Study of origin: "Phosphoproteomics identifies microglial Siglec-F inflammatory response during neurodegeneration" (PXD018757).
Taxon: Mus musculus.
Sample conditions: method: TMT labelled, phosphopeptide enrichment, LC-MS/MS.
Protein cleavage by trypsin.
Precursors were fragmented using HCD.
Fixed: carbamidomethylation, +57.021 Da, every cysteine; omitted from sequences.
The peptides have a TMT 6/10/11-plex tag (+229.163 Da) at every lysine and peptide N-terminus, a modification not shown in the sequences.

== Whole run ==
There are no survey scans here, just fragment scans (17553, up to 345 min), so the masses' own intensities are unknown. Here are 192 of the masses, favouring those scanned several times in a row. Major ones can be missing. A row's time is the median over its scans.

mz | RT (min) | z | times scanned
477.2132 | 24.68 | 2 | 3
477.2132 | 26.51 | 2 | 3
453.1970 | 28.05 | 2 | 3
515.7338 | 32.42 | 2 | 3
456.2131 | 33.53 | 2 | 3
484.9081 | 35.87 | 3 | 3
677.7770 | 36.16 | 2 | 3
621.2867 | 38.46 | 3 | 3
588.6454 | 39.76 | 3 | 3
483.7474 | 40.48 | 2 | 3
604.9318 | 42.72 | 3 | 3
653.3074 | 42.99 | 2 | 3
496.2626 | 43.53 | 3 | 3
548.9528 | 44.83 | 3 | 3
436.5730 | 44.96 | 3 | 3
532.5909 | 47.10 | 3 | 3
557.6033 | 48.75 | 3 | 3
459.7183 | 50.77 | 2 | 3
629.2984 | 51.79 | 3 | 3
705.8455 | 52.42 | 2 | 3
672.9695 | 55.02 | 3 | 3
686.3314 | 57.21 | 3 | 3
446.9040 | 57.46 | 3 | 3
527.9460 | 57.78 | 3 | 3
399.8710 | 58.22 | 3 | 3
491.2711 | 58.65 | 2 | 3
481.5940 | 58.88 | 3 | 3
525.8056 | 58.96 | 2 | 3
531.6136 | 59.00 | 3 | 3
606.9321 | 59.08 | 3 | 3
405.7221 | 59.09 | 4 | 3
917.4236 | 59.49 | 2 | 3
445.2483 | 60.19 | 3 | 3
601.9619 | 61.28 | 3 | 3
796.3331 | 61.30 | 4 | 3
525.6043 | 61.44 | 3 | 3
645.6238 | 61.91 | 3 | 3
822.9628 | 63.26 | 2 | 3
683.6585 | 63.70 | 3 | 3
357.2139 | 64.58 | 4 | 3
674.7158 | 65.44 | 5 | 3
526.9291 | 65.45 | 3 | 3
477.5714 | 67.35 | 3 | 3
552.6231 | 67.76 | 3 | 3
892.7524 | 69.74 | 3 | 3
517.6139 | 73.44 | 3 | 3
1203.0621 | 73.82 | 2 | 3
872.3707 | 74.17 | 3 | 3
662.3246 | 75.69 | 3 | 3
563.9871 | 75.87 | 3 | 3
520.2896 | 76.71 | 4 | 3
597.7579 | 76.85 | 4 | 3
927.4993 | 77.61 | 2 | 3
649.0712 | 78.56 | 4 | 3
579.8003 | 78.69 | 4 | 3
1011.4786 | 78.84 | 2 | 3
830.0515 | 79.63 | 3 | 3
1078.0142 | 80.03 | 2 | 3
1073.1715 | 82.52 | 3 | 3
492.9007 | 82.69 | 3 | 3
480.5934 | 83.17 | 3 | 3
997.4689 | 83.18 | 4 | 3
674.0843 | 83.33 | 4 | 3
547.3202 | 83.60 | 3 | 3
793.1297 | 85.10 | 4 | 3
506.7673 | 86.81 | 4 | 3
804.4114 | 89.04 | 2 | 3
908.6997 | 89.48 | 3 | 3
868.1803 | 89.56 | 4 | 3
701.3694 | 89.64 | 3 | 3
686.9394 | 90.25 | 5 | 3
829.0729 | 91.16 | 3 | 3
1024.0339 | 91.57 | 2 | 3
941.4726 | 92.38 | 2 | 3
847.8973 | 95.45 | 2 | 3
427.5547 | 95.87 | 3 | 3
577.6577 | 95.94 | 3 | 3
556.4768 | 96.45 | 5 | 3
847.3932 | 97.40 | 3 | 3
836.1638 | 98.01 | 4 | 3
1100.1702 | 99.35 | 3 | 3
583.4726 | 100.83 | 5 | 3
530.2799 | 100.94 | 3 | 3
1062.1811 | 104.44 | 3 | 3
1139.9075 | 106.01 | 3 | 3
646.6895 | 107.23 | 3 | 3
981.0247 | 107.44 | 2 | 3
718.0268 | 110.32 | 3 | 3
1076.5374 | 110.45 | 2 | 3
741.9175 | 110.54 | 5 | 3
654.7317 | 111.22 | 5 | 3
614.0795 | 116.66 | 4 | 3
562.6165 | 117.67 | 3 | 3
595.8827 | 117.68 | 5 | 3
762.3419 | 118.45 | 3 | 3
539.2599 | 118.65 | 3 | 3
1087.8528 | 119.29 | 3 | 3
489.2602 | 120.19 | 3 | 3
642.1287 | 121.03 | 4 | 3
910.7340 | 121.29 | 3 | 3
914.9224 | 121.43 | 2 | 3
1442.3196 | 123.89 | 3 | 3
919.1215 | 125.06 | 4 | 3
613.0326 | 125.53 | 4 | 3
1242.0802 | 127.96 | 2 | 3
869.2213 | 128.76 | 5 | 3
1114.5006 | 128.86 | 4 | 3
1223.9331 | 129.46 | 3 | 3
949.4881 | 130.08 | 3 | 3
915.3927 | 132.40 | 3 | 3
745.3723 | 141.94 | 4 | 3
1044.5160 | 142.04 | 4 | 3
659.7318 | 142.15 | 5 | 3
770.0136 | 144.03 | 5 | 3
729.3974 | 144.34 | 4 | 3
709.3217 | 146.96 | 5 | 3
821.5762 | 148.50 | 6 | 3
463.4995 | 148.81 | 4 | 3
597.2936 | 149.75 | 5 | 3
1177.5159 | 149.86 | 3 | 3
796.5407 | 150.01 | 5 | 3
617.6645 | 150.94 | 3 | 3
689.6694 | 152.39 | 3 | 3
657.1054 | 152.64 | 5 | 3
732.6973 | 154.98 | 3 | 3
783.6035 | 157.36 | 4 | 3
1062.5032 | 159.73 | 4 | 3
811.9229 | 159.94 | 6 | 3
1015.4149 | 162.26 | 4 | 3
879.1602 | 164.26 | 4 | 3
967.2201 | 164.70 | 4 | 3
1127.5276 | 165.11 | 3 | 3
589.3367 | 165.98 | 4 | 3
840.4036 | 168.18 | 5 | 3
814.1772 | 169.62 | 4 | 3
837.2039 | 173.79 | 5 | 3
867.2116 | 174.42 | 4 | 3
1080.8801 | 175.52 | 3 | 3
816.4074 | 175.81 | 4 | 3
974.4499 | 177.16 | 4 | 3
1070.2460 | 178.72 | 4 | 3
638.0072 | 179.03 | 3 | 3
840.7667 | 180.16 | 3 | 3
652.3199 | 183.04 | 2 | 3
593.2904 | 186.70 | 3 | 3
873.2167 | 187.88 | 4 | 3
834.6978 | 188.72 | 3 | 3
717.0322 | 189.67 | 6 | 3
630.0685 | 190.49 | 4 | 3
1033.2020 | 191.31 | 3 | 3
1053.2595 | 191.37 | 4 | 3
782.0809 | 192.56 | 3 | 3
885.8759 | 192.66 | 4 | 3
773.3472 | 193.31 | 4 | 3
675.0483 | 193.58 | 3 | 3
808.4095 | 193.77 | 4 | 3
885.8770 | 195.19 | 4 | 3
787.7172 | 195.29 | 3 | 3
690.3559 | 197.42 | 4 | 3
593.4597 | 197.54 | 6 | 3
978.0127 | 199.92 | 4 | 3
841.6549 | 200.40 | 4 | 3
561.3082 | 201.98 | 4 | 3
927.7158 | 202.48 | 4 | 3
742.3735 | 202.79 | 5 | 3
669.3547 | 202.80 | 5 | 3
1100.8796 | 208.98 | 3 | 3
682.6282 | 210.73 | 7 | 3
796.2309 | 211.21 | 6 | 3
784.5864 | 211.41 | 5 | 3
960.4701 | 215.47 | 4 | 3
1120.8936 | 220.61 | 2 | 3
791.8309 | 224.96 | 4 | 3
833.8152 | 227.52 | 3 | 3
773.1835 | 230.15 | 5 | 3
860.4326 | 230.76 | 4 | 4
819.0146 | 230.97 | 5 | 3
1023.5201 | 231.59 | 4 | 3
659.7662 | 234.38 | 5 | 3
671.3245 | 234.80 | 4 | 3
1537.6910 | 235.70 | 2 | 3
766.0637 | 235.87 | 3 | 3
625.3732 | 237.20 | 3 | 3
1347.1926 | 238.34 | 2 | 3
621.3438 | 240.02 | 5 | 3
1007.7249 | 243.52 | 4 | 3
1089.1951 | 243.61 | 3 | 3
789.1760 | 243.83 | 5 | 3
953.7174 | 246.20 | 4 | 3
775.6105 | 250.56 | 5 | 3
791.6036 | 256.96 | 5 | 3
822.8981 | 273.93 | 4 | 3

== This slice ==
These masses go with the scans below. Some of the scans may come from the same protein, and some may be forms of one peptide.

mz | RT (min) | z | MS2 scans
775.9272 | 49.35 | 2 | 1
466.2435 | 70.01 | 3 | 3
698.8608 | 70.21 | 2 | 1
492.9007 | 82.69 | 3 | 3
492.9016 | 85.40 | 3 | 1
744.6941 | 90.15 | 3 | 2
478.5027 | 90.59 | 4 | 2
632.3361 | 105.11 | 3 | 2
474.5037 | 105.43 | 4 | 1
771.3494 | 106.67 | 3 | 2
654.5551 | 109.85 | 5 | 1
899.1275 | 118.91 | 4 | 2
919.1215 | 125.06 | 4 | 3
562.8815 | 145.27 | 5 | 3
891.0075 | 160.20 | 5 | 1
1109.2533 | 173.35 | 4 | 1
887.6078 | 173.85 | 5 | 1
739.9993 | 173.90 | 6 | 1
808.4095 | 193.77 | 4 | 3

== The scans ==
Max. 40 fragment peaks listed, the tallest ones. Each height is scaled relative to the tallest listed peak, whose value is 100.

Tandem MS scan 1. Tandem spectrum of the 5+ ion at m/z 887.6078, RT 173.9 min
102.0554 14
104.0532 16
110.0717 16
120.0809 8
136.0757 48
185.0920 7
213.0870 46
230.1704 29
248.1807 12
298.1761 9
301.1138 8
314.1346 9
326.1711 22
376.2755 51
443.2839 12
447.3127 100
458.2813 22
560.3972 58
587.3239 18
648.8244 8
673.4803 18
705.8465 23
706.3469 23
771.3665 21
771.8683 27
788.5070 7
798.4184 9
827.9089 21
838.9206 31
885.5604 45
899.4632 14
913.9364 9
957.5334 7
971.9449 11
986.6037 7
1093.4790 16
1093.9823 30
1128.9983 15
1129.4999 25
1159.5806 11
Possible identities:
1. IDEPNTPYHNMIGDDEDAY[+79.9663]SDSEGNEVMTPDILAK (35%)
2. IDEPNTPYHNMIGDDEDAYSDS[+79.9663]EGNEVMTPDILAK (30%)
3. IDEPNTPYHNMIGDDEDAYS[+79.9663]DSEGNEVMTPDILAK (25%)
4. IDEPNTPYHNMIGDDEDAYSDSEGNEVMT[+79.9663]PDILAK (5%)
From: Protein phosphatase inhibitor 2 (Ppp1r2, Q9DCL8)
Labelled peaks for the leading candidate:
102.0554  Imm-E
104.0532  Imm-M
110.0717  Imm-H
136.0757  Imm-Y
185.0920  int(PD-CO)
213.0870  int(PD)
230.1704  tag ion
301.1138  int(EGN)
314.1346  int(TPD)
326.1711  int(PDI)
376.2755  y1
443.2839  y6²⁺
447.3127  y2
458.2813  b2
560.3972  y3
587.3239  b3
648.8244  b9²⁺
673.4803  y4
705.8465  b10²⁺
706.3469  b10²⁺ 13C
771.3665  b11²⁺
771.8683  b11²⁺ 13C
788.5070  y5
798.4184  b5
827.9089  b12²⁺
885.5604  y6
899.4632  b6
913.9364  b14²⁺
986.6037  y7
1093.4790  b17²⁺
1093.9823  b17²⁺ 13C
1128.9983  b18²⁺
1129.4999  b18²⁺ 13C
1159.5806  b8

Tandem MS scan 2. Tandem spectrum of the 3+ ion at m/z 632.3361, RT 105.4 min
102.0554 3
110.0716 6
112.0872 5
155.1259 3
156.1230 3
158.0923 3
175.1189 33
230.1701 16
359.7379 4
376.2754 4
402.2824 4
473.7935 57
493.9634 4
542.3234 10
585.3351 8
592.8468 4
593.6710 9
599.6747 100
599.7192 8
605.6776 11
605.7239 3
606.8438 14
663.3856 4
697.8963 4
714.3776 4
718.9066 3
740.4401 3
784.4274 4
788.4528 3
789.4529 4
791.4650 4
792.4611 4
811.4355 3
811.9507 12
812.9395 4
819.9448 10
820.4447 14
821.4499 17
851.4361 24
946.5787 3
Possible identities:
1. MKLDHELS[+79.9663]LDR (99%)
From: DmX-like protein 2 (Dmxl2, Q8BPN8)
Labelled peaks:
102.0554  Imm-E
110.0716  Imm-H
112.0872  Imm-R-NH3
158.0923  y1-NH3
175.1189  y1
230.1701  tag ion
359.7379  b2²⁺
473.7935  b4²⁺
542.3234  b5²⁺
585.3351  y5-H3PO4
599.6747  precursor-H3PO4³⁺
606.8438  b6²⁺
663.3856  b7²⁺
697.8963  b8-H3PO4²⁺
714.3776  y6-H3PO4
718.9066  y10-H3PO4²⁺
811.9507  b10-H3PO4²⁺
851.4361  y7-H3PO4
946.5787  b4

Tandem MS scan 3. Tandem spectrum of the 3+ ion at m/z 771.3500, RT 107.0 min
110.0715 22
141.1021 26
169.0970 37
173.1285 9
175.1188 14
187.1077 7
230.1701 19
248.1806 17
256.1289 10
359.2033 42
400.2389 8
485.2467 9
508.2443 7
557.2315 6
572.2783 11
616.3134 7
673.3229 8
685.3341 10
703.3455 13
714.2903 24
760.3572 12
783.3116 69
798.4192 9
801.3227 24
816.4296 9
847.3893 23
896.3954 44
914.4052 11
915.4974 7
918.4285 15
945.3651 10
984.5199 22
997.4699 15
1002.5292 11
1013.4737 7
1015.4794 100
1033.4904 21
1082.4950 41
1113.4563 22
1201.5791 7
Possible identities:
1. TS[+79.9663]SESIVSVPASSTSGS[+79.9663]PSR (60%)
2. TSS[+79.9663]ESIVSVPASSTSGS[+79.9663]PSR (20%)
3. T[+79.9663]SSESIVSVPASSTSGS[+79.9663]PSR (15%)
From: Actin-binding LIM protein 2 (Ablim2, Q8BL65)
Labelled peaks for the leading candidate:
141.1021  int(PA-CO)
169.0970  int(PA)
175.1188  y1
187.1077  int(VS)
230.1701  tag ion
256.1289  int(PAS)
359.2033  y3
400.2389  b2-H3PO4
485.2467  y5-H3PO4
508.2443  y11-H3PO4²⁺
557.2315  y11²⁺
572.2783  y6-H3PO4
616.3134  b4-H3PO4
673.3229  y7-H3PO4
703.3455  b5-H3PO4
714.2903  b4
760.3572  y8-H3PO4
783.3116  b5-H2O
801.3227  b5
816.4296  b6-H3PO4
847.3893  y9-H3PO4
896.3954  b6-H2O
914.4052  b6
915.4974  b7-H3PO4
918.4285  y10-H3PO4
945.3651  y9
1002.5292  b8-H3PO4
1013.4737  b7
1015.4794  y11-H3PO4
1082.4950  b8-H2O
1113.4563  y11
1201.5791  y13-H3PO4

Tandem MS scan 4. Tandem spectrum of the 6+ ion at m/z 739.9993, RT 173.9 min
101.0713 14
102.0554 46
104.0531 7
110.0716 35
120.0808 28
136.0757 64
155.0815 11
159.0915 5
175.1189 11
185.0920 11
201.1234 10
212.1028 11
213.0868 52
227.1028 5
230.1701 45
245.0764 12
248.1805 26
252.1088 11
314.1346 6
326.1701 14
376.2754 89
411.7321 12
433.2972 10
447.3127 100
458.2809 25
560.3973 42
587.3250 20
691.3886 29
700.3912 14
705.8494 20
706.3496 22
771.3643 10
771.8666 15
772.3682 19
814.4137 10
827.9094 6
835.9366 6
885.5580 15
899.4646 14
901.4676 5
Possible identities:
1. IDEPNTPYHNMIGDDEDAY[+79.9663]SDSEGN[+0.9840]EVMTPDILAK (30%)
2. IDEPNTPYHNMIGDDEDAYSDSEGNEVMT[+79.9663]PDILAK via the M+1 peak (30%)
3. IDEPNTPYHNMIGDDEDAY[+79.9663]SDSEGNEVMTPDILAK via the M+1 peak (15%)
4. something unlisted (25%)
From: Protein phosphatase inhibitor 2 (Ppp1r2, Q9DCL8), if the peptide is right
Labelled peaks for the leading candidate:
102.0554  Imm-E
104.0531  Imm-M
110.0716  Imm-H
136.0757  Imm-Y
185.0920  int(PD-CO)
212.1028  int(PN)
213.0868  int(PD)
227.1028  int(EP)
230.1701  tag ion
245.0764  int(DE)
252.1088  int(HN)
314.1346  int(TPD)
326.1701  int(PDI)
376.2754  y1
447.3127  y2
458.2809  b2
560.3973  y3
587.3250  b3
705.8494  b10²⁺
706.3496  b10²⁺ 13C
771.3643  b11²⁺
771.8666  b11²⁺ 13C
772.3682  b11²⁺ 13C2
827.9094  b12²⁺
885.5580  y6
899.4646  b6

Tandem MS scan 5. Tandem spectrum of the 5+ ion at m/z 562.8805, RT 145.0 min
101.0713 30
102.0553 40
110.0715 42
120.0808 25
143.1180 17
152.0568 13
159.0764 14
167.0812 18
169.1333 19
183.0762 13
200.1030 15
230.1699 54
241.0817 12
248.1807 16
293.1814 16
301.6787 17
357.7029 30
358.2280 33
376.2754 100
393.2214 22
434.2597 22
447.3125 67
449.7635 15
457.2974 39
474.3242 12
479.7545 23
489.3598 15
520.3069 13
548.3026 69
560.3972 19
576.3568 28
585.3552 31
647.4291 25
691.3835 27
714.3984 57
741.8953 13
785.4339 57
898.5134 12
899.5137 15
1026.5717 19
Possible identities:
1. FGNVDADS[+79.9663]PVEETIQDHSALK (85%)
2. FGNVDADSPVEET[+79.9663]IQDHSALK (5%)
From: DmX-like protein 2 (Dmxl2, Q8BPN8)
Labelled peaks for the leading candidate:
101.0713  Imm-Q
102.0553  Imm-E
110.0715  Imm-H
120.0808  Imm-F
230.1699  tag ion
376.2754  y1
434.2597  b2
489.3598  y2
520.3069  a3
548.3026  b3
560.3972  y3
647.4291  y4
899.5137  y6

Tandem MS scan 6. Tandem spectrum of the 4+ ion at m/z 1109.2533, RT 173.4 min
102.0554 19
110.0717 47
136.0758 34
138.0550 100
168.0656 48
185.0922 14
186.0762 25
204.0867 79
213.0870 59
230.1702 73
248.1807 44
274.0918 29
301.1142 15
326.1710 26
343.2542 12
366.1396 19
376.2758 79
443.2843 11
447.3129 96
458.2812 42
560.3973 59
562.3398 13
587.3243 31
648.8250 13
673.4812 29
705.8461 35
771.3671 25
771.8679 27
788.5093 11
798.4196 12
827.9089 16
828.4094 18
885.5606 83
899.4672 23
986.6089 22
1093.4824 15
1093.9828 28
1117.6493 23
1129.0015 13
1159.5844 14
Possible identities:
1. IDEPNTPYHNMIGDDEDAY[+79.9663]SDSEGNEVMTPDILAK (50%)
2. IDEPNTPYHNMIGDDEDAYSDS[+79.9663]EGNEVMTPDILAK (25%)
3. IDEPNTPYHNMIGDDEDAYS[+79.9663]DSEGNEVMTPDILAK (20%)
From: Protein phosphatase inhibitor 2 (Ppp1r2, Q9DCL8)
Labelled peaks for the leading candidate:
102.0554  Imm-E
110.0717  Imm-H
136.0758  Imm-Y
185.0922  int(PD-CO)
213.0870  int(PD)
230.1702  tag ion
301.1142  int(EGN)
326.1710  int(PDI)
343.2542  b1
376.2758  y1
443.2843  y6²⁺
447.3129  y2
458.2812  b2
560.3973  y3
587.3243  b3
648.8250  b9²⁺
673.4812  y4
705.8461  b10²⁺
771.3671  b11²⁺
771.8679  b11²⁺ 13C
788.5093  y5
798.4196  b5
827.9089  b12²⁺
828.4094  b12²⁺ 13C
885.5606  y6
899.4672  b6
986.6089  y7
1093.4824  b17²⁺
1093.9828  b17²⁺ 13C
1117.6493  y8
1129.0015  b18²⁺
1159.5844  b8

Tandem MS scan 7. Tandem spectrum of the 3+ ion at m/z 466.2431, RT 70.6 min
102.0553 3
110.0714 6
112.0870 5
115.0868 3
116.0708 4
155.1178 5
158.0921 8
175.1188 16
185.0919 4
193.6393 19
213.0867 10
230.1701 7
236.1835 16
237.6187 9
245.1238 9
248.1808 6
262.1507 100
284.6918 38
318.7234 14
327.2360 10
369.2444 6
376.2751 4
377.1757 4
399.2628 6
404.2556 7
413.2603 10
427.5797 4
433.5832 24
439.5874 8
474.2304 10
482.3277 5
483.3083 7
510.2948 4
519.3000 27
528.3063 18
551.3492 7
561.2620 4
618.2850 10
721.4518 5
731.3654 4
Possible identities:
1. RLS[+79.9663]LGSPDSR (99%)
From: Probable G-protein coupled receptor 162 (Gpr162, Q3UN16)
Labelled peaks:
112.0870  Imm-R-NH3
158.0921  y1-NH3
175.1188  y1
185.0919  int(SP)
193.6393  b1²⁺
213.0867  int(PD)
230.1701  tag ion
237.6187  y4²⁺
245.1238  y2-NH3
262.1507  y2
284.6918  b3-H3PO4²⁺
377.1757  y3
413.2603  b6-H3PO4²⁺
433.5832  precursor-H3PO4³⁺
474.2304  y4
482.3277  b2-NH3
519.3000  b8-H3PO4²⁺
561.2620  y5
618.2850  y6
731.3654  y7

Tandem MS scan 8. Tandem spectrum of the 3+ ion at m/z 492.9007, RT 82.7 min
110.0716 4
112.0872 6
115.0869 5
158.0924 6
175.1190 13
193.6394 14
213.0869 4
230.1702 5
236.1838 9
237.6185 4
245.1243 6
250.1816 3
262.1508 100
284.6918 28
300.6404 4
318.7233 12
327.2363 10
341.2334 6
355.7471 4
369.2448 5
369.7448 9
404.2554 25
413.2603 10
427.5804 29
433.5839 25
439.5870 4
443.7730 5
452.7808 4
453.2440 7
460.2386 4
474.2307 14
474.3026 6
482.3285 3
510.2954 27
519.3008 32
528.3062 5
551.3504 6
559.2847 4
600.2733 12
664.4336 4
Against scan 7, this peptide measures about 79.97 Da heavier. Shared peaks include that scan's b1²⁺, y1, y2, y4 and y4²⁺.
Possible identities:
1. RLS[+79.9663]LGS[+79.9663]PDSR (99%)
From: Probable G-protein coupled receptor 162 (Gpr162, Q3UN16)
Labelled peaks:
112.0872  Imm-R-NH3
158.0924  y1-NH3
175.1190  y1
193.6394  b1²⁺
213.0869  int(PD)
230.1702  tag ion
237.6185  y4²⁺
245.1243  y2-NH3
250.1816  b2²⁺
262.1508  y2
284.6918  b3-H3PO4²⁺
300.6404  y6-H3PO4²⁺
341.2334  b4-H3PO4²⁺
369.7448  b5-H3PO4²⁺
453.2440  b6-H3PO4²⁺
460.2386  precursor-H3PO4³⁺
474.2307  y4
482.3285  b2-NH3
559.2847  b8-H3PO4²⁺
600.2733  y6-H3PO4

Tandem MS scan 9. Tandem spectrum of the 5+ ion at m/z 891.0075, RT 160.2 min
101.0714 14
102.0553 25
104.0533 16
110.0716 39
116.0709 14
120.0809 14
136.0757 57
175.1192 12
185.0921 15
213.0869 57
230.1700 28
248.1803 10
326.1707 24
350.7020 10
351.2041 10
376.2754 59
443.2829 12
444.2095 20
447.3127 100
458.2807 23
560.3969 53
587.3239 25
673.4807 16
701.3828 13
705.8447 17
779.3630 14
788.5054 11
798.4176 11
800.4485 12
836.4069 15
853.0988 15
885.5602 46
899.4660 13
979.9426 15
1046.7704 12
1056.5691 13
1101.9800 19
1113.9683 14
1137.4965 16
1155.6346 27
Possible identities:
1. IDEPNTPYHNM[+15.9949]IGDDEDAYSDSEGNEVMT[+79.9663]PDILAK via the M+1 peak (40%)
2. IDEPNTPYHNM[+15.9949]IGDDEDAY[+79.9663]SDSEGNEVMTPDILAK via the M+1 peak (20%)
3. IDEPNTPYHNM[+15.9949]IGDDEDAYS[+79.9663]DSEGNEVMTPDILAK via the M+1 peak (10%)
4. IDEPNTPYHNM[+15.9949]IGDDEDAYSDS[+79.9663]EGNEVMTPDILAK via the M+1 peak (10%)
5. something unlisted (20%)
From: Protein phosphatase inhibitor 2 (Ppp1r2, Q9DCL8)
Labelled peaks for the leading candidate:
102.0553  Imm-E
104.0533  Imm-M
110.0716  Imm-H
136.0757  Imm-Y
185.0921  int(PD-CO)
213.0869  int(PD)
230.1700  tag ion
326.1707  int(PDI)
376.2754  y1
443.2829  y6²⁺
447.3127  y2
458.2807  b2
560.3969  y3
587.3239  b3
673.4807  y4
705.8447  b10²⁺
779.3630  b11²⁺
788.5054  y5
798.4176  b5
885.5602  y6
899.4660  b6

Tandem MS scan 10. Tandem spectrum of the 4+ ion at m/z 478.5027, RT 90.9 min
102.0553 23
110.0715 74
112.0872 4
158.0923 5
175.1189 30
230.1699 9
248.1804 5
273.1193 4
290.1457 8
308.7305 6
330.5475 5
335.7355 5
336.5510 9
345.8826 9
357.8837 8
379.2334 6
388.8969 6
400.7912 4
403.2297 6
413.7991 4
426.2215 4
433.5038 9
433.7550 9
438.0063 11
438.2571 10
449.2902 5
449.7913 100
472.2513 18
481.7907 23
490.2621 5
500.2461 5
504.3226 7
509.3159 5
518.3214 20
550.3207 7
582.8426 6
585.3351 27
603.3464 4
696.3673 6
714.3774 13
Against scan 2, the neutral mass is about 16.00 Da heavier. The peaks in common include that scan's y1. Shifted by that mass, divided by the ion's charge: scan 2's b4²⁺ to 481.7907, b5²⁺ to 550.3207.
Possible identities:
1. M[+15.9949]KLDHELS[+79.9663]LDR (99%)
From: DmX-like protein 2 (Dmxl2, Q8BPN8)
Labelled peaks:
102.0553  Imm-E
110.0715  Imm-H
112.0872  Imm-R-NH3
158.0923  y1-NH3
175.1189  y1
230.1699  tag ion
273.1193  y2-NH3
290.1457  y2
403.2297  y3
426.2215  y7-H3PO4²⁺
472.2513  y4-H3PO4
481.7907  b4²⁺
550.3207  b5²⁺
585.3351  y5-H3PO4
714.3774  y6-H3PO4

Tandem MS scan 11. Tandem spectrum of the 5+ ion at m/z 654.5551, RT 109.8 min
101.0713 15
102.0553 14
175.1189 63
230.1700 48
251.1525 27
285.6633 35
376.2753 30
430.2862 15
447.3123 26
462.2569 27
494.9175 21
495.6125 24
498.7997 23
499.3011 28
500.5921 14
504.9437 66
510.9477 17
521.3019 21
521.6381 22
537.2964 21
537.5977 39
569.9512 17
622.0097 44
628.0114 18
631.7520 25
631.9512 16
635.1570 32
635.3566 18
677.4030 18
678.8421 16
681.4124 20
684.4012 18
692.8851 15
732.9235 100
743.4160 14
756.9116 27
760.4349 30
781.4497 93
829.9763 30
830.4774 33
Possible identities:
1. RDS[+79.9663]AEKQEQPPPSYKPLFLDR (90%)
From: Proline-rich protein 7 (Prr7, Q3V0I2)
Labelled peaks:
101.0713  Imm-Q
102.0553  Imm-E
175.1189  y1
230.1700  tag ion
251.1525  b2²⁺
285.6633  b3-H3PO4²⁺
494.9175  b8³⁺
521.3019  y11³⁺
521.6381  y11³⁺ 13C
537.5977  b9³⁺
569.9512  b10³⁺
684.4012  y9²⁺
692.8851  b8-H3PO4²⁺
732.9235  y10²⁺
756.9116  b9-H3PO4²⁺
760.4349  y6
781.4497  y11²⁺
829.9763  y12²⁺
830.4774  y12²⁺ 13C

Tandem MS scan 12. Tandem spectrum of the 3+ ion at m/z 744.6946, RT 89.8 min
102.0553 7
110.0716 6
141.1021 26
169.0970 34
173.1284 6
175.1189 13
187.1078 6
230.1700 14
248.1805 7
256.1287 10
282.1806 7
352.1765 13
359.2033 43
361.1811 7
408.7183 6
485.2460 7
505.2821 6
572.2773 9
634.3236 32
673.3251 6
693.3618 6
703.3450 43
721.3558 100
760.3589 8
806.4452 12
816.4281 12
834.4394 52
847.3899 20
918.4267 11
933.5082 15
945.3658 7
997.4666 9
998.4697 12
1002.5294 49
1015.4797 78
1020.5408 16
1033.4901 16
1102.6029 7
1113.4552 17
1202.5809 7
Possible identities:
1. TSSESIVSVPASSTSGS[+79.9663]PSR (98%)
From: Actin-binding LIM protein 2 (Ablim2, Q8BL65)
Labelled peaks:
102.0553  Imm-E
141.1021  int(PA-CO)
169.0970  int(PA)
175.1189  y1
187.1078  int(VS)
230.1700  tag ion
256.1287  int(PAS)
359.2033  y3
485.2460  y5-H3PO4
505.2821  b3
572.2773  y6-H3PO4
634.3236  b4
673.3251  y7-H3PO4
693.3618  a5
703.3450  b5-H2O
721.3558  b5
760.3589  y8-H3PO4
806.4452  a6
816.4281  b6-H2O
834.4394  b6
847.3899  y9-H3PO4
918.4267  y10-H3PO4
933.5082  b7
945.3658  y9
1002.5294  b8-H2O
1015.4797  y11-H3PO4
1020.5408  b8
1113.4552  y11

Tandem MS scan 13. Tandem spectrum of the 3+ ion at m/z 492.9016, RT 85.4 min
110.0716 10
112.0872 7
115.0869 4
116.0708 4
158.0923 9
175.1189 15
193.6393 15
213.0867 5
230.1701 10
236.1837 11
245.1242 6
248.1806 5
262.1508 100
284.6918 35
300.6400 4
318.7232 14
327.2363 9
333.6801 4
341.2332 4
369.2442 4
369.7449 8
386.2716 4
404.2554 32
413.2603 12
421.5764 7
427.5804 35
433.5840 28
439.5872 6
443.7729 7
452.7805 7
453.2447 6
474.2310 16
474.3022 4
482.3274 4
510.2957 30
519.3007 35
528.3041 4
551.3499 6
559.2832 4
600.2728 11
The same precursor as scan 8, but 3 min later. Shared peaks include scan 8's b1²⁺, y1, y2 and y4.
Possible identities:
1. RLS[+79.9663]LGS[+79.9663]PDSR (99%)
From: Probable G-protein coupled receptor 162 (Gpr162, Q3UN16)
Labelled peaks:
112.0872  Imm-R-NH3
158.0923  y1-NH3
175.1189  y1
193.6393  b1²⁺
213.0867  int(PD)
230.1701  tag ion
245.1242  y2-NH3
262.1508  y2
284.6918  b3-H3PO4²⁺
300.6400  y6-H3PO4²⁺
333.6801  b3²⁺
341.2332  b4-H3PO4²⁺
369.7449  b5-H3PO4²⁺
386.2716  b1
453.2447  b6-H3PO4²⁺
474.2310  y4
482.3274  b2-NH3
559.2832  b8-H3PO4²⁺
600.2728  y6-H3PO4

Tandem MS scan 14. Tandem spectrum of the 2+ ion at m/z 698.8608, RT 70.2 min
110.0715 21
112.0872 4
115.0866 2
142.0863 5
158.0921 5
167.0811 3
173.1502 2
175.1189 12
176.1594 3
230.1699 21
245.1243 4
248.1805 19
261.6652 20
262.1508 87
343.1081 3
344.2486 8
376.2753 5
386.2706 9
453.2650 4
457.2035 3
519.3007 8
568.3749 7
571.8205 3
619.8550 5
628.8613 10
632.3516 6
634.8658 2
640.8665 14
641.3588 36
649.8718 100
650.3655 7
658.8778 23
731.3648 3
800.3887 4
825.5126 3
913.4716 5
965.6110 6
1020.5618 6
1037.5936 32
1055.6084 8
Same neutral mass as scan 7, at another charge and at about the same time. Shared peaks include scan 7's y1, y2 and y7.
Possible identities:
1. RLS[+79.9663]LGSPDSR (90%)
2. RLSLGS[+79.9663]PDSR (10%)
From: Probable G-protein coupled receptor 162 (Gpr162, Q3UN16)
Labelled peaks for the leading candidate:
112.0872  Imm-R-NH3
158.0921  y1-NH3
175.1189  y1
230.1699  tag ion
245.1243  y2-NH3
262.1508  y2
386.2706  b1
457.2035  y4-NH3
519.3007  b8-H3PO4²⁺
568.3749  b3-H3PO4
649.8718  precursor-H3PO4²⁺
731.3648  y7
800.3887  y8-H3PO4
825.5126  b6-H3PO4
913.4716  y9-H3PO4
1037.5936  b8-H3PO4

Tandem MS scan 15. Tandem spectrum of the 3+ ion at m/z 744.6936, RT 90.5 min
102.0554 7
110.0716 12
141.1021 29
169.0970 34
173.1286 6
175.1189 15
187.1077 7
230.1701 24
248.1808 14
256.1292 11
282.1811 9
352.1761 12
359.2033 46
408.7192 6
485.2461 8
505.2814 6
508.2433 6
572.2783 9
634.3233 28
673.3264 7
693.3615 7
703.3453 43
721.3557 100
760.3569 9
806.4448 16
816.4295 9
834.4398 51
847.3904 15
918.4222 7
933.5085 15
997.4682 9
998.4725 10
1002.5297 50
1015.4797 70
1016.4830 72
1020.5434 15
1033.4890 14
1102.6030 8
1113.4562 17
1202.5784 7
Same precursor as scan 12. Shared peaks include that scan's b4, b5, b6, b7, b8, y1, y3 and y11.
Possible identities:
1. TSSESIVSVPASSTSGS[+79.9663]PSR (98%)
From: Actin-binding LIM protein 2 (Ablim2, Q8BL65)
Labelled peaks:
102.0554  Imm-E
141.1021  int(PA-CO)
169.0970  int(PA)
175.1189  y1
187.1077  int(VS)
230.1701  tag ion
256.1292  int(PAS)
359.2033  y3
485.2461  y5-H3PO4
505.2814  b3
508.2433  y11-H3PO4²⁺
572.2783  y6-H3PO4
634.3233  b4
673.3264  y7-H3PO4
693.3615  a5
703.3453  b5-H2O
721.3557  b5
760.3569  y8-H3PO4
806.4448  a6
816.4295  b6-H2O
834.4398  b6
847.3904  y9-H3PO4
918.4222  y10-H3PO4
933.5085  b7
1002.5297  b8-H2O
1015.4797  y11-H3PO4
1016.4830  y11-H3PO4 13C
1020.5434  b8
1113.4562  y11

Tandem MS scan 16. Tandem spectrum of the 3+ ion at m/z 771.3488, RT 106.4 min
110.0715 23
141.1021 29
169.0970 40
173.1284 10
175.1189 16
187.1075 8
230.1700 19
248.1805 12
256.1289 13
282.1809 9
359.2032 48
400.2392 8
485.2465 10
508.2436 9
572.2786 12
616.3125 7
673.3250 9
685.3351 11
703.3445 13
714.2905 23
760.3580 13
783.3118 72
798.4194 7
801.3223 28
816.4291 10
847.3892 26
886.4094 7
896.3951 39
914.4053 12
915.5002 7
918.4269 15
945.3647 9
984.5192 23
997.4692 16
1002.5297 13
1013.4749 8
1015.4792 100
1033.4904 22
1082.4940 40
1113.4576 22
Compared with scan 12, this peptide measures about 79.96 Da heavier. The peaks in common include that scan's y1, y3, y9 and y11. Moved by the same mass: that scan's b4 to 714.2905, b5 to 801.3223, b6 to 914.4053, b7 to 1013.4749.
Possible identities:
1. TS[+79.9663]SESIVSVPASSTSGS[+79.9663]PSR (60%)
2. TSS[+79.9663]ESIVSVPASSTSGS[+79.9663]PSR (20%)
3. T[+79.9663]SSESIVSVPASSTSGS[+79.9663]PSR (15%)
From: Actin-binding LIM protein 2 (Ablim2, Q8BL65)
Labelled peaks for the leading candidate:
141.1021  int(PA-CO)
169.0970  int(PA)
175.1189  y1
187.1075  int(VS)
230.1700  tag ion
256.1289  int(PAS)
359.2032  y3
400.2392  b2-H3PO4
485.2465  y5-H3PO4
508.2436  y11-H3PO4²⁺
572.2786  y6-H3PO4
616.3125  b4-H3PO4
673.3250  y7-H3PO4
703.3445  b5-H3PO4
714.2905  b4
760.3580  y8-H3PO4
783.3118  b5-H2O
801.3223  b5
816.4291  b6-H3PO4
847.3892  y9-H3PO4
886.4094  a6
896.3951  b6-H2O
914.4053  b6
915.5002  b7-H3PO4
918.4269  y10-H3PO4
945.3647  y9
1002.5297  b8-H3PO4
1013.4749  b7
1015.4792  y11-H3PO4
1082.4940  b8-H2O
1113.4576  y11

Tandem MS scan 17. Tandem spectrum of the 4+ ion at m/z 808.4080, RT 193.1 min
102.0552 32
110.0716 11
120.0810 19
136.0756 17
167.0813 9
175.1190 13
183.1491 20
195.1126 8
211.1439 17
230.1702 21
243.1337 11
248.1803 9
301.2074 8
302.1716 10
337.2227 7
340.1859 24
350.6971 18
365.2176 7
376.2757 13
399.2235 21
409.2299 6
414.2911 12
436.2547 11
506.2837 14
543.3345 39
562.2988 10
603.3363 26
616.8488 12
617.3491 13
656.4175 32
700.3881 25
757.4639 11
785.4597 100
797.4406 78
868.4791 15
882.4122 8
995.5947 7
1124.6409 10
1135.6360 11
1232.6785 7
Possible identities:
1. ALELEPLELEGS[+79.9663]LAGS[+79.9663]PPGLAPPPPPHR (99%)
From: Proline-rich protein 7 (Prr7, Q3V0I2)
Labelled peaks:
102.0552  Imm-E
110.0716  Imm-H
175.1190  y1
183.1491  int(PL-CO)
195.1126  int(PP)
211.1439  int(PL)
230.1702  tag ion
243.1337  int(LE)
301.2074  b1
302.1716  y5²⁺
340.1859  int(LEP)
350.6971  y6²⁺
365.2176  int(PPGL)
399.2235  y7²⁺
409.2299  y3
414.2911  b2
436.2547  int(PPGLA)
506.2837  y4
543.3345  b3
603.3363  y5
616.8488  y12²⁺
617.3491  y12²⁺ 13C
656.4175  b4
700.3881  y6
757.4639  a5
785.4597  b5
797.4406  y7
868.4791  y8
995.5947  b7
1124.6409  b8
1135.6360  y11
1232.6785  y12

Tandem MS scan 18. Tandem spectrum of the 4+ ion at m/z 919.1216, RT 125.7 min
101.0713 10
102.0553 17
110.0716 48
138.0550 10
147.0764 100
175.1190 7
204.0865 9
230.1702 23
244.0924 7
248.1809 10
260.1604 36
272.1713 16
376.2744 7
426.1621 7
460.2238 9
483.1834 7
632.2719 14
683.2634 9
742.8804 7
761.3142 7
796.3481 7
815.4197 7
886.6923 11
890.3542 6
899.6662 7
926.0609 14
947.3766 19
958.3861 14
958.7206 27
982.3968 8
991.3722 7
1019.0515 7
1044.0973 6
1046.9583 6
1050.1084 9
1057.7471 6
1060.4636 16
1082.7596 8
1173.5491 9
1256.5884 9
Possible identities:
1. DDGDEEGLLTHS[+79.9663]EEELEHS[+79.9663]QDTDAEDGALQ (25%)
2. DDGDEEGLLT[+79.9663]HS[+79.9663]EEELEHSQDTDAEDGALQ (15%)
3. DDGDEEGLLT[+79.9663]HSEEELEHS[+79.9663]QDTDAEDGALQ (15%)
4. DDGDEEGLLTHS[+79.9663]EEELEHSQDT[+79.9663]DAEDGALQ (15%)
5. something unlisted (30%)
From: RNA-binding protein Raly (Raly, Q64012), if the peptide is right
Labelled peaks for the leading candidate:
101.0713  Imm-Q
102.0553  Imm-E
110.0716  Imm-H
147.0764  y1
230.1702  tag ion
244.0924  int(QD)
260.1604  y2
460.2238  b2
632.2719  b4
761.3142  b5
890.3542  b6
947.3766  b7
1057.7471  b25³⁺
1060.4636  b8
1173.5491  b9
1256.5884  b10-H2O

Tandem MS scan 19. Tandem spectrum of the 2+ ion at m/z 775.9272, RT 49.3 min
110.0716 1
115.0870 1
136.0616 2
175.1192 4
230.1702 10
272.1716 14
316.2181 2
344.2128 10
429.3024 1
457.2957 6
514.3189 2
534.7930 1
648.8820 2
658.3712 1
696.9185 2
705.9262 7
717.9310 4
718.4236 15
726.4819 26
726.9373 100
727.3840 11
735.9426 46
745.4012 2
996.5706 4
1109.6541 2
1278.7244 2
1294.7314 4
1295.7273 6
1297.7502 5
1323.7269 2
Possible identities:
1. NLGSGS[+79.9663]PKPR (98%)
From: Dihydropyrimidinase-related protein 2 (Dpysl2, A0AAQ4VMY7)
Labelled peaks:
175.1192  y1
230.1702  tag ion
272.1716  y2
316.2181  a1
344.2128  b1
429.3024  a2
457.2957  b2
514.3189  b3
658.3712  b5
726.4819  y4
726.9373  precursor-H3PO4²⁺
996.5706  y8-H3PO4
1109.6541  y9-H3PO4

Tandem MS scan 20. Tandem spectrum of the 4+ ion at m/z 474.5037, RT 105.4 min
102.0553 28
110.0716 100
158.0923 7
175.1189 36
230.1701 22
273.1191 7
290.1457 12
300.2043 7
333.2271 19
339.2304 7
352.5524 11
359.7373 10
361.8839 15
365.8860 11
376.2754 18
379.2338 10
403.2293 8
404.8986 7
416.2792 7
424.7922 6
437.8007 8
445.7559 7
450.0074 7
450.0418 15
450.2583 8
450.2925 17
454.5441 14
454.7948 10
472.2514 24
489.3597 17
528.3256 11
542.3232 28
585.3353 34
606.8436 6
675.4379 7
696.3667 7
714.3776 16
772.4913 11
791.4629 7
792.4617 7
Same neutral mass as scan 2, in a different charge state and at about the same time. Shared peaks include that scan's b2²⁺, b5²⁺, b6²⁺ and y1.
Possible identities:
1. MKLDHELS[+79.9663]LDR (99%)
From: DmX-like protein 2 (Dmxl2, Q8BPN8)
Labelled peaks:
102.0553  Imm-E
110.0716  Imm-H
158.0923  y1-NH3
175.1189  y1
230.1701  tag ion
273.1191  y2-NH3
290.1457  y2
359.7373  b2²⁺
361.8839  b5³⁺
403.2293  y3
404.8986  b6³⁺
416.2792  b3²⁺
450.0074  precursor-H3PO4⁴⁺
450.2583  precursor-H3PO4⁴⁺ 13C
472.2514  y4-H3PO4
542.3232  b5²⁺
585.3353  y5-H3PO4
606.8436  b6²⁺
714.3776  y6-H3PO4

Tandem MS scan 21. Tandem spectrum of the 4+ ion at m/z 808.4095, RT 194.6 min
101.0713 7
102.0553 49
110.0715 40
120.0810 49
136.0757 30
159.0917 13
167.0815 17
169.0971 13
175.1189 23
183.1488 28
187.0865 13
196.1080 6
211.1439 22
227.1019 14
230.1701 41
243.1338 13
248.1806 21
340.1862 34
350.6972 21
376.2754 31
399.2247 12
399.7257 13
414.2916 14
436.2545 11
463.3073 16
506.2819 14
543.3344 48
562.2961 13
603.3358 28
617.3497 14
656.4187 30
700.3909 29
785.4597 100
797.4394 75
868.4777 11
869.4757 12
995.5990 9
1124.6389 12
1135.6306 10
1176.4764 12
The same precursor as scan 17. The peaks in common include scan 17's y4, y5, y6, y6²⁺, y7, y7²⁺, y8 and y11.
Possible identities:
1. ALELEPLELEGS[+79.9663]LAGS[+79.9663]PPGLAPPPPPHR (90%)
From: Proline-rich protein 7 (Prr7, Q3V0I2)
Labelled peaks:
102.0553  Imm-E
110.0715  Imm-H
169.0971  int(AP)
175.1189  y1
183.1488  int(PL-CO)
211.1439  int(PL)
227.1019  int(EP)
230.1701  tag ion
243.1338  int(LE)
340.1862  int(LEP)
350.6972  y6²⁺
399.2247  y7²⁺
399.7257  y7²⁺ 13C
414.2916  b2
436.2545  int(PPGLA)
506.2819  y4
543.3344  b3
603.3358  y5
656.4187  b4
700.3909  y6
785.4597  b5
797.4394  y7
868.4777  y8
869.4757  y8 13C
995.5990  b7
1124.6389  b8
1135.6306  y11

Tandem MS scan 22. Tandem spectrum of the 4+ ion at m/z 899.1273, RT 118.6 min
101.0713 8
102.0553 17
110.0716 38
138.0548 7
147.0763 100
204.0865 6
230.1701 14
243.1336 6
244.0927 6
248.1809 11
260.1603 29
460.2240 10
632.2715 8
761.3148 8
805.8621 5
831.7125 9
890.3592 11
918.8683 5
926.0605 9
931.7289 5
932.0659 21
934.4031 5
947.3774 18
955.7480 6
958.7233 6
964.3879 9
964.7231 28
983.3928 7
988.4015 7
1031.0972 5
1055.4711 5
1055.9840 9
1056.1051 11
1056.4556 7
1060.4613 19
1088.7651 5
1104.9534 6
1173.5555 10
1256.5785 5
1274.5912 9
Possible identities:
1. DDGDEEGLLTHS[+79.9663]EEELEHSQDTDAEDGALQ (95%)
From: RNA-binding protein Raly (Raly, Q64012)
Labelled peaks:
101.0713  Imm-Q
102.0553  Imm-E
110.0716  Imm-H
147.0763  y1
230.1701  tag ion
243.1336  y2-NH3
244.0927  int(QD)
260.1603  y2
460.2240  b2
632.2715  b4
761.3148  b5
890.3592  b6
918.8683  b14²⁺
934.4031  b15-H3PO4²⁺
947.3774  b7
964.3879  b23³⁺
964.7231  b23³⁺ 13C
983.3928  b15²⁺
1055.4711  b17-H3PO4²⁺
1060.4613  b8
1173.5555  b9
1256.5785  b10-H2O
1274.5912  b10

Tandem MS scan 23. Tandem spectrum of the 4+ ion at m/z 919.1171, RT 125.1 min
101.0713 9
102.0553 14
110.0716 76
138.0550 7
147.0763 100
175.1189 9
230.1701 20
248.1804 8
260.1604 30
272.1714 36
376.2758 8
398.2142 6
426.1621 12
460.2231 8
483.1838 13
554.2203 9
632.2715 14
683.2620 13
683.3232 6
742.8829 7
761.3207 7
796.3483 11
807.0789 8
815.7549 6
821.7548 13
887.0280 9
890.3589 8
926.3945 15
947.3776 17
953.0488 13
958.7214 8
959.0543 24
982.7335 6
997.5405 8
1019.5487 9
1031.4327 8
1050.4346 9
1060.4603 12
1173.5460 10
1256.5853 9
Possible identities:
1. DDGDEEGLLTHS[+79.9663]EEELEHS[+79.9663]QDTDAEDGALQ (25%)
2. DDGDEEGLLT[+79.9663]HS[+79.9663]EEELEHSQDTDAEDGALQ (15%)
3. DDGDEEGLLT[+79.9663]HSEEELEHS[+79.9663]QDTDAEDGALQ (15%)
4. DDGDEEGLLTHS[+79.9663]EEELEHSQDT[+79.9663]DAEDGALQ (15%)
5. something unlisted (30%)
From: RNA-binding protein Raly (Raly, Q64012), if the peptide is right
Labelled peaks for the leading candidate:
101.0713  Imm-Q
102.0553  Imm-E
110.0716  Imm-H
147.0763  y1
230.1701  tag ion
260.1604  y2
460.2231  b2
632.2715  b4
761.3207  b5
890.3589  b6
947.3776  b7
1060.4603  b8
1173.5460  b9
1256.5853  b10-H2O

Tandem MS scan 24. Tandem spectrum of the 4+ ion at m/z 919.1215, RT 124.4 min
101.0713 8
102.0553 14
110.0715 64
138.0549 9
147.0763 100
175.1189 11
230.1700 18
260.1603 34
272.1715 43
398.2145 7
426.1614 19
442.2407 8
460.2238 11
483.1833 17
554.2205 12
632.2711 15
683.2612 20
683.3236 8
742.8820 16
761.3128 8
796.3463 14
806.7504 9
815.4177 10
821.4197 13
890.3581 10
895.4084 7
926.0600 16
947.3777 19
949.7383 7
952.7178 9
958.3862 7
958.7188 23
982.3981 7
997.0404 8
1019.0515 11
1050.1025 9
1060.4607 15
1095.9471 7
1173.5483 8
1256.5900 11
Possible identities:
1. DDGDEEGLLTHS[+79.9663]EEELEHS[+79.9663]QDTDAEDGALQ (25%)
2. DDGDEEGLLT[+79.9663]HS[+79.9663]EEELEHSQDTDAEDGALQ (15%)
3. DDGDEEGLLT[+79.9663]HSEEELEHS[+79.9663]QDTDAEDGALQ (15%)
4. DDGDEEGLLTHS[+79.9663]EEELEHSQDT[+79.9663]DAEDGALQ (15%)
5. something unlisted (30%)
From: RNA-binding protein Raly (Raly, Q64012), if the peptide is right
Labelled peaks for the leading candidate:
101.0713  Imm-Q
102.0553  Imm-E
110.0715  Imm-H
147.0763  y1
230.1700  tag ion
260.1603  y2
460.2238  b2
632.2711  b4
761.3128  b5
890.3581  b6
947.3777  b7
1060.4607  b8
1173.5483  b9
1256.5900  b10-H2O

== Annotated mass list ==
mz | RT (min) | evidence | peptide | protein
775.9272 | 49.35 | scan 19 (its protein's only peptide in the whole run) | NLGSGS[+79.9663]PKPR | Dpysl2 (rests on one peptide)
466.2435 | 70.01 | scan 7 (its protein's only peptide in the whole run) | RLS[+79.9663]LGSPDSR | Gpr162 (rests on one peptide)
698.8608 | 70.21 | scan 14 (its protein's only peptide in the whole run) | RLS[+79.9663]LGSPDSR (site uncertain) | Gpr162 (rests on one peptide)
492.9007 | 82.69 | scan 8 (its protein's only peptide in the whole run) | RLS[+79.9663]LGS[+79.9663]PDSR | Gpr162 (rests on one peptide)
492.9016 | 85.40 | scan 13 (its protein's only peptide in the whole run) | RLS[+79.9663]LGS[+79.9663]PDSR | Gpr162 (rests on one peptide)
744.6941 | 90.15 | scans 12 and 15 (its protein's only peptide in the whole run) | TSSESIVSVPASSTSGS[+79.9663]PSR | Ablim2 (rests on one peptide)
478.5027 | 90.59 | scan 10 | M[+15.9949]KLDHELS[+79.9663]LDR | Dmxl2
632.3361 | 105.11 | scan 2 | MKLDHELS[+79.9663]LDR | Dmxl2
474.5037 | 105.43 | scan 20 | MKLDHELS[+79.9663]LDR | Dmxl2
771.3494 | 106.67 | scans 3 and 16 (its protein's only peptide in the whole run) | TS[+79.9663]SESIVSVPASSTSGS[+79.9663]PSR (site uncertain) | Ablim2 (rests on one peptide)
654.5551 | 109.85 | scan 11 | RDS[+79.9663]AEKQEQPPPSYKPLFLDR | Prr7
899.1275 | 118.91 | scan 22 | DDGDEEGLLTHS[+79.9663]EEELEHSQDTDAEDGALQ | Raly
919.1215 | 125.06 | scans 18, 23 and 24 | DDGDEEGLLTHS[+79.9663]EEELEHS[+79.9663]QDTDAEDGALQ (only a guess) | Raly, if the peptide is right
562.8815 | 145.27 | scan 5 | FGNVDADS[+79.9663]PVEETIQDHSALK (site uncertain) | Dmxl2
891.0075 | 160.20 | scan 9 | IDEPNTPYHNM[+15.9949]IGDDEDAYSDSEGNEVMT[+79.9663]PDILAK via the M+1 peak (site uncertain) | Ppp1r2
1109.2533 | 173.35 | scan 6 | IDEPNTPYHNMIGDDEDAY[+79.9663]SDSEGNEVMTPDILAK (site uncertain) | Ppp1r2
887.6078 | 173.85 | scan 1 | IDEPNTPYHNMIGDDEDAY[+79.9663]SDSEGNEVMTPDILAK (site uncertain) | Ppp1r2
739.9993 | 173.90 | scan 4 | IDEPNTPYHNMIGDDEDAY[+79.9663]SDSEGN[+0.9840]EVMTPDILAK (only a guess) | Ppp1r2, if the peptide is right
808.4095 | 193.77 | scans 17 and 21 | ALELEPLELEGS[+79.9663]LAGS[+79.9663]PPGLAPPPPPHR | Prr7

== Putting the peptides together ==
- Scans 2, 5, 10 and 20: 2 peptides of DmX-like protein 2 (Dmxl2, Q8BPN8). These scans cover residues 444-454 and 1281-1301 of its 3032 residues.
- Scans 11, 17 and 21: 2 peptides of Proline-rich protein 7 (Prr7, Q3V0I2). These scans cover residues 53-80 and 183-203 of its 269 residues.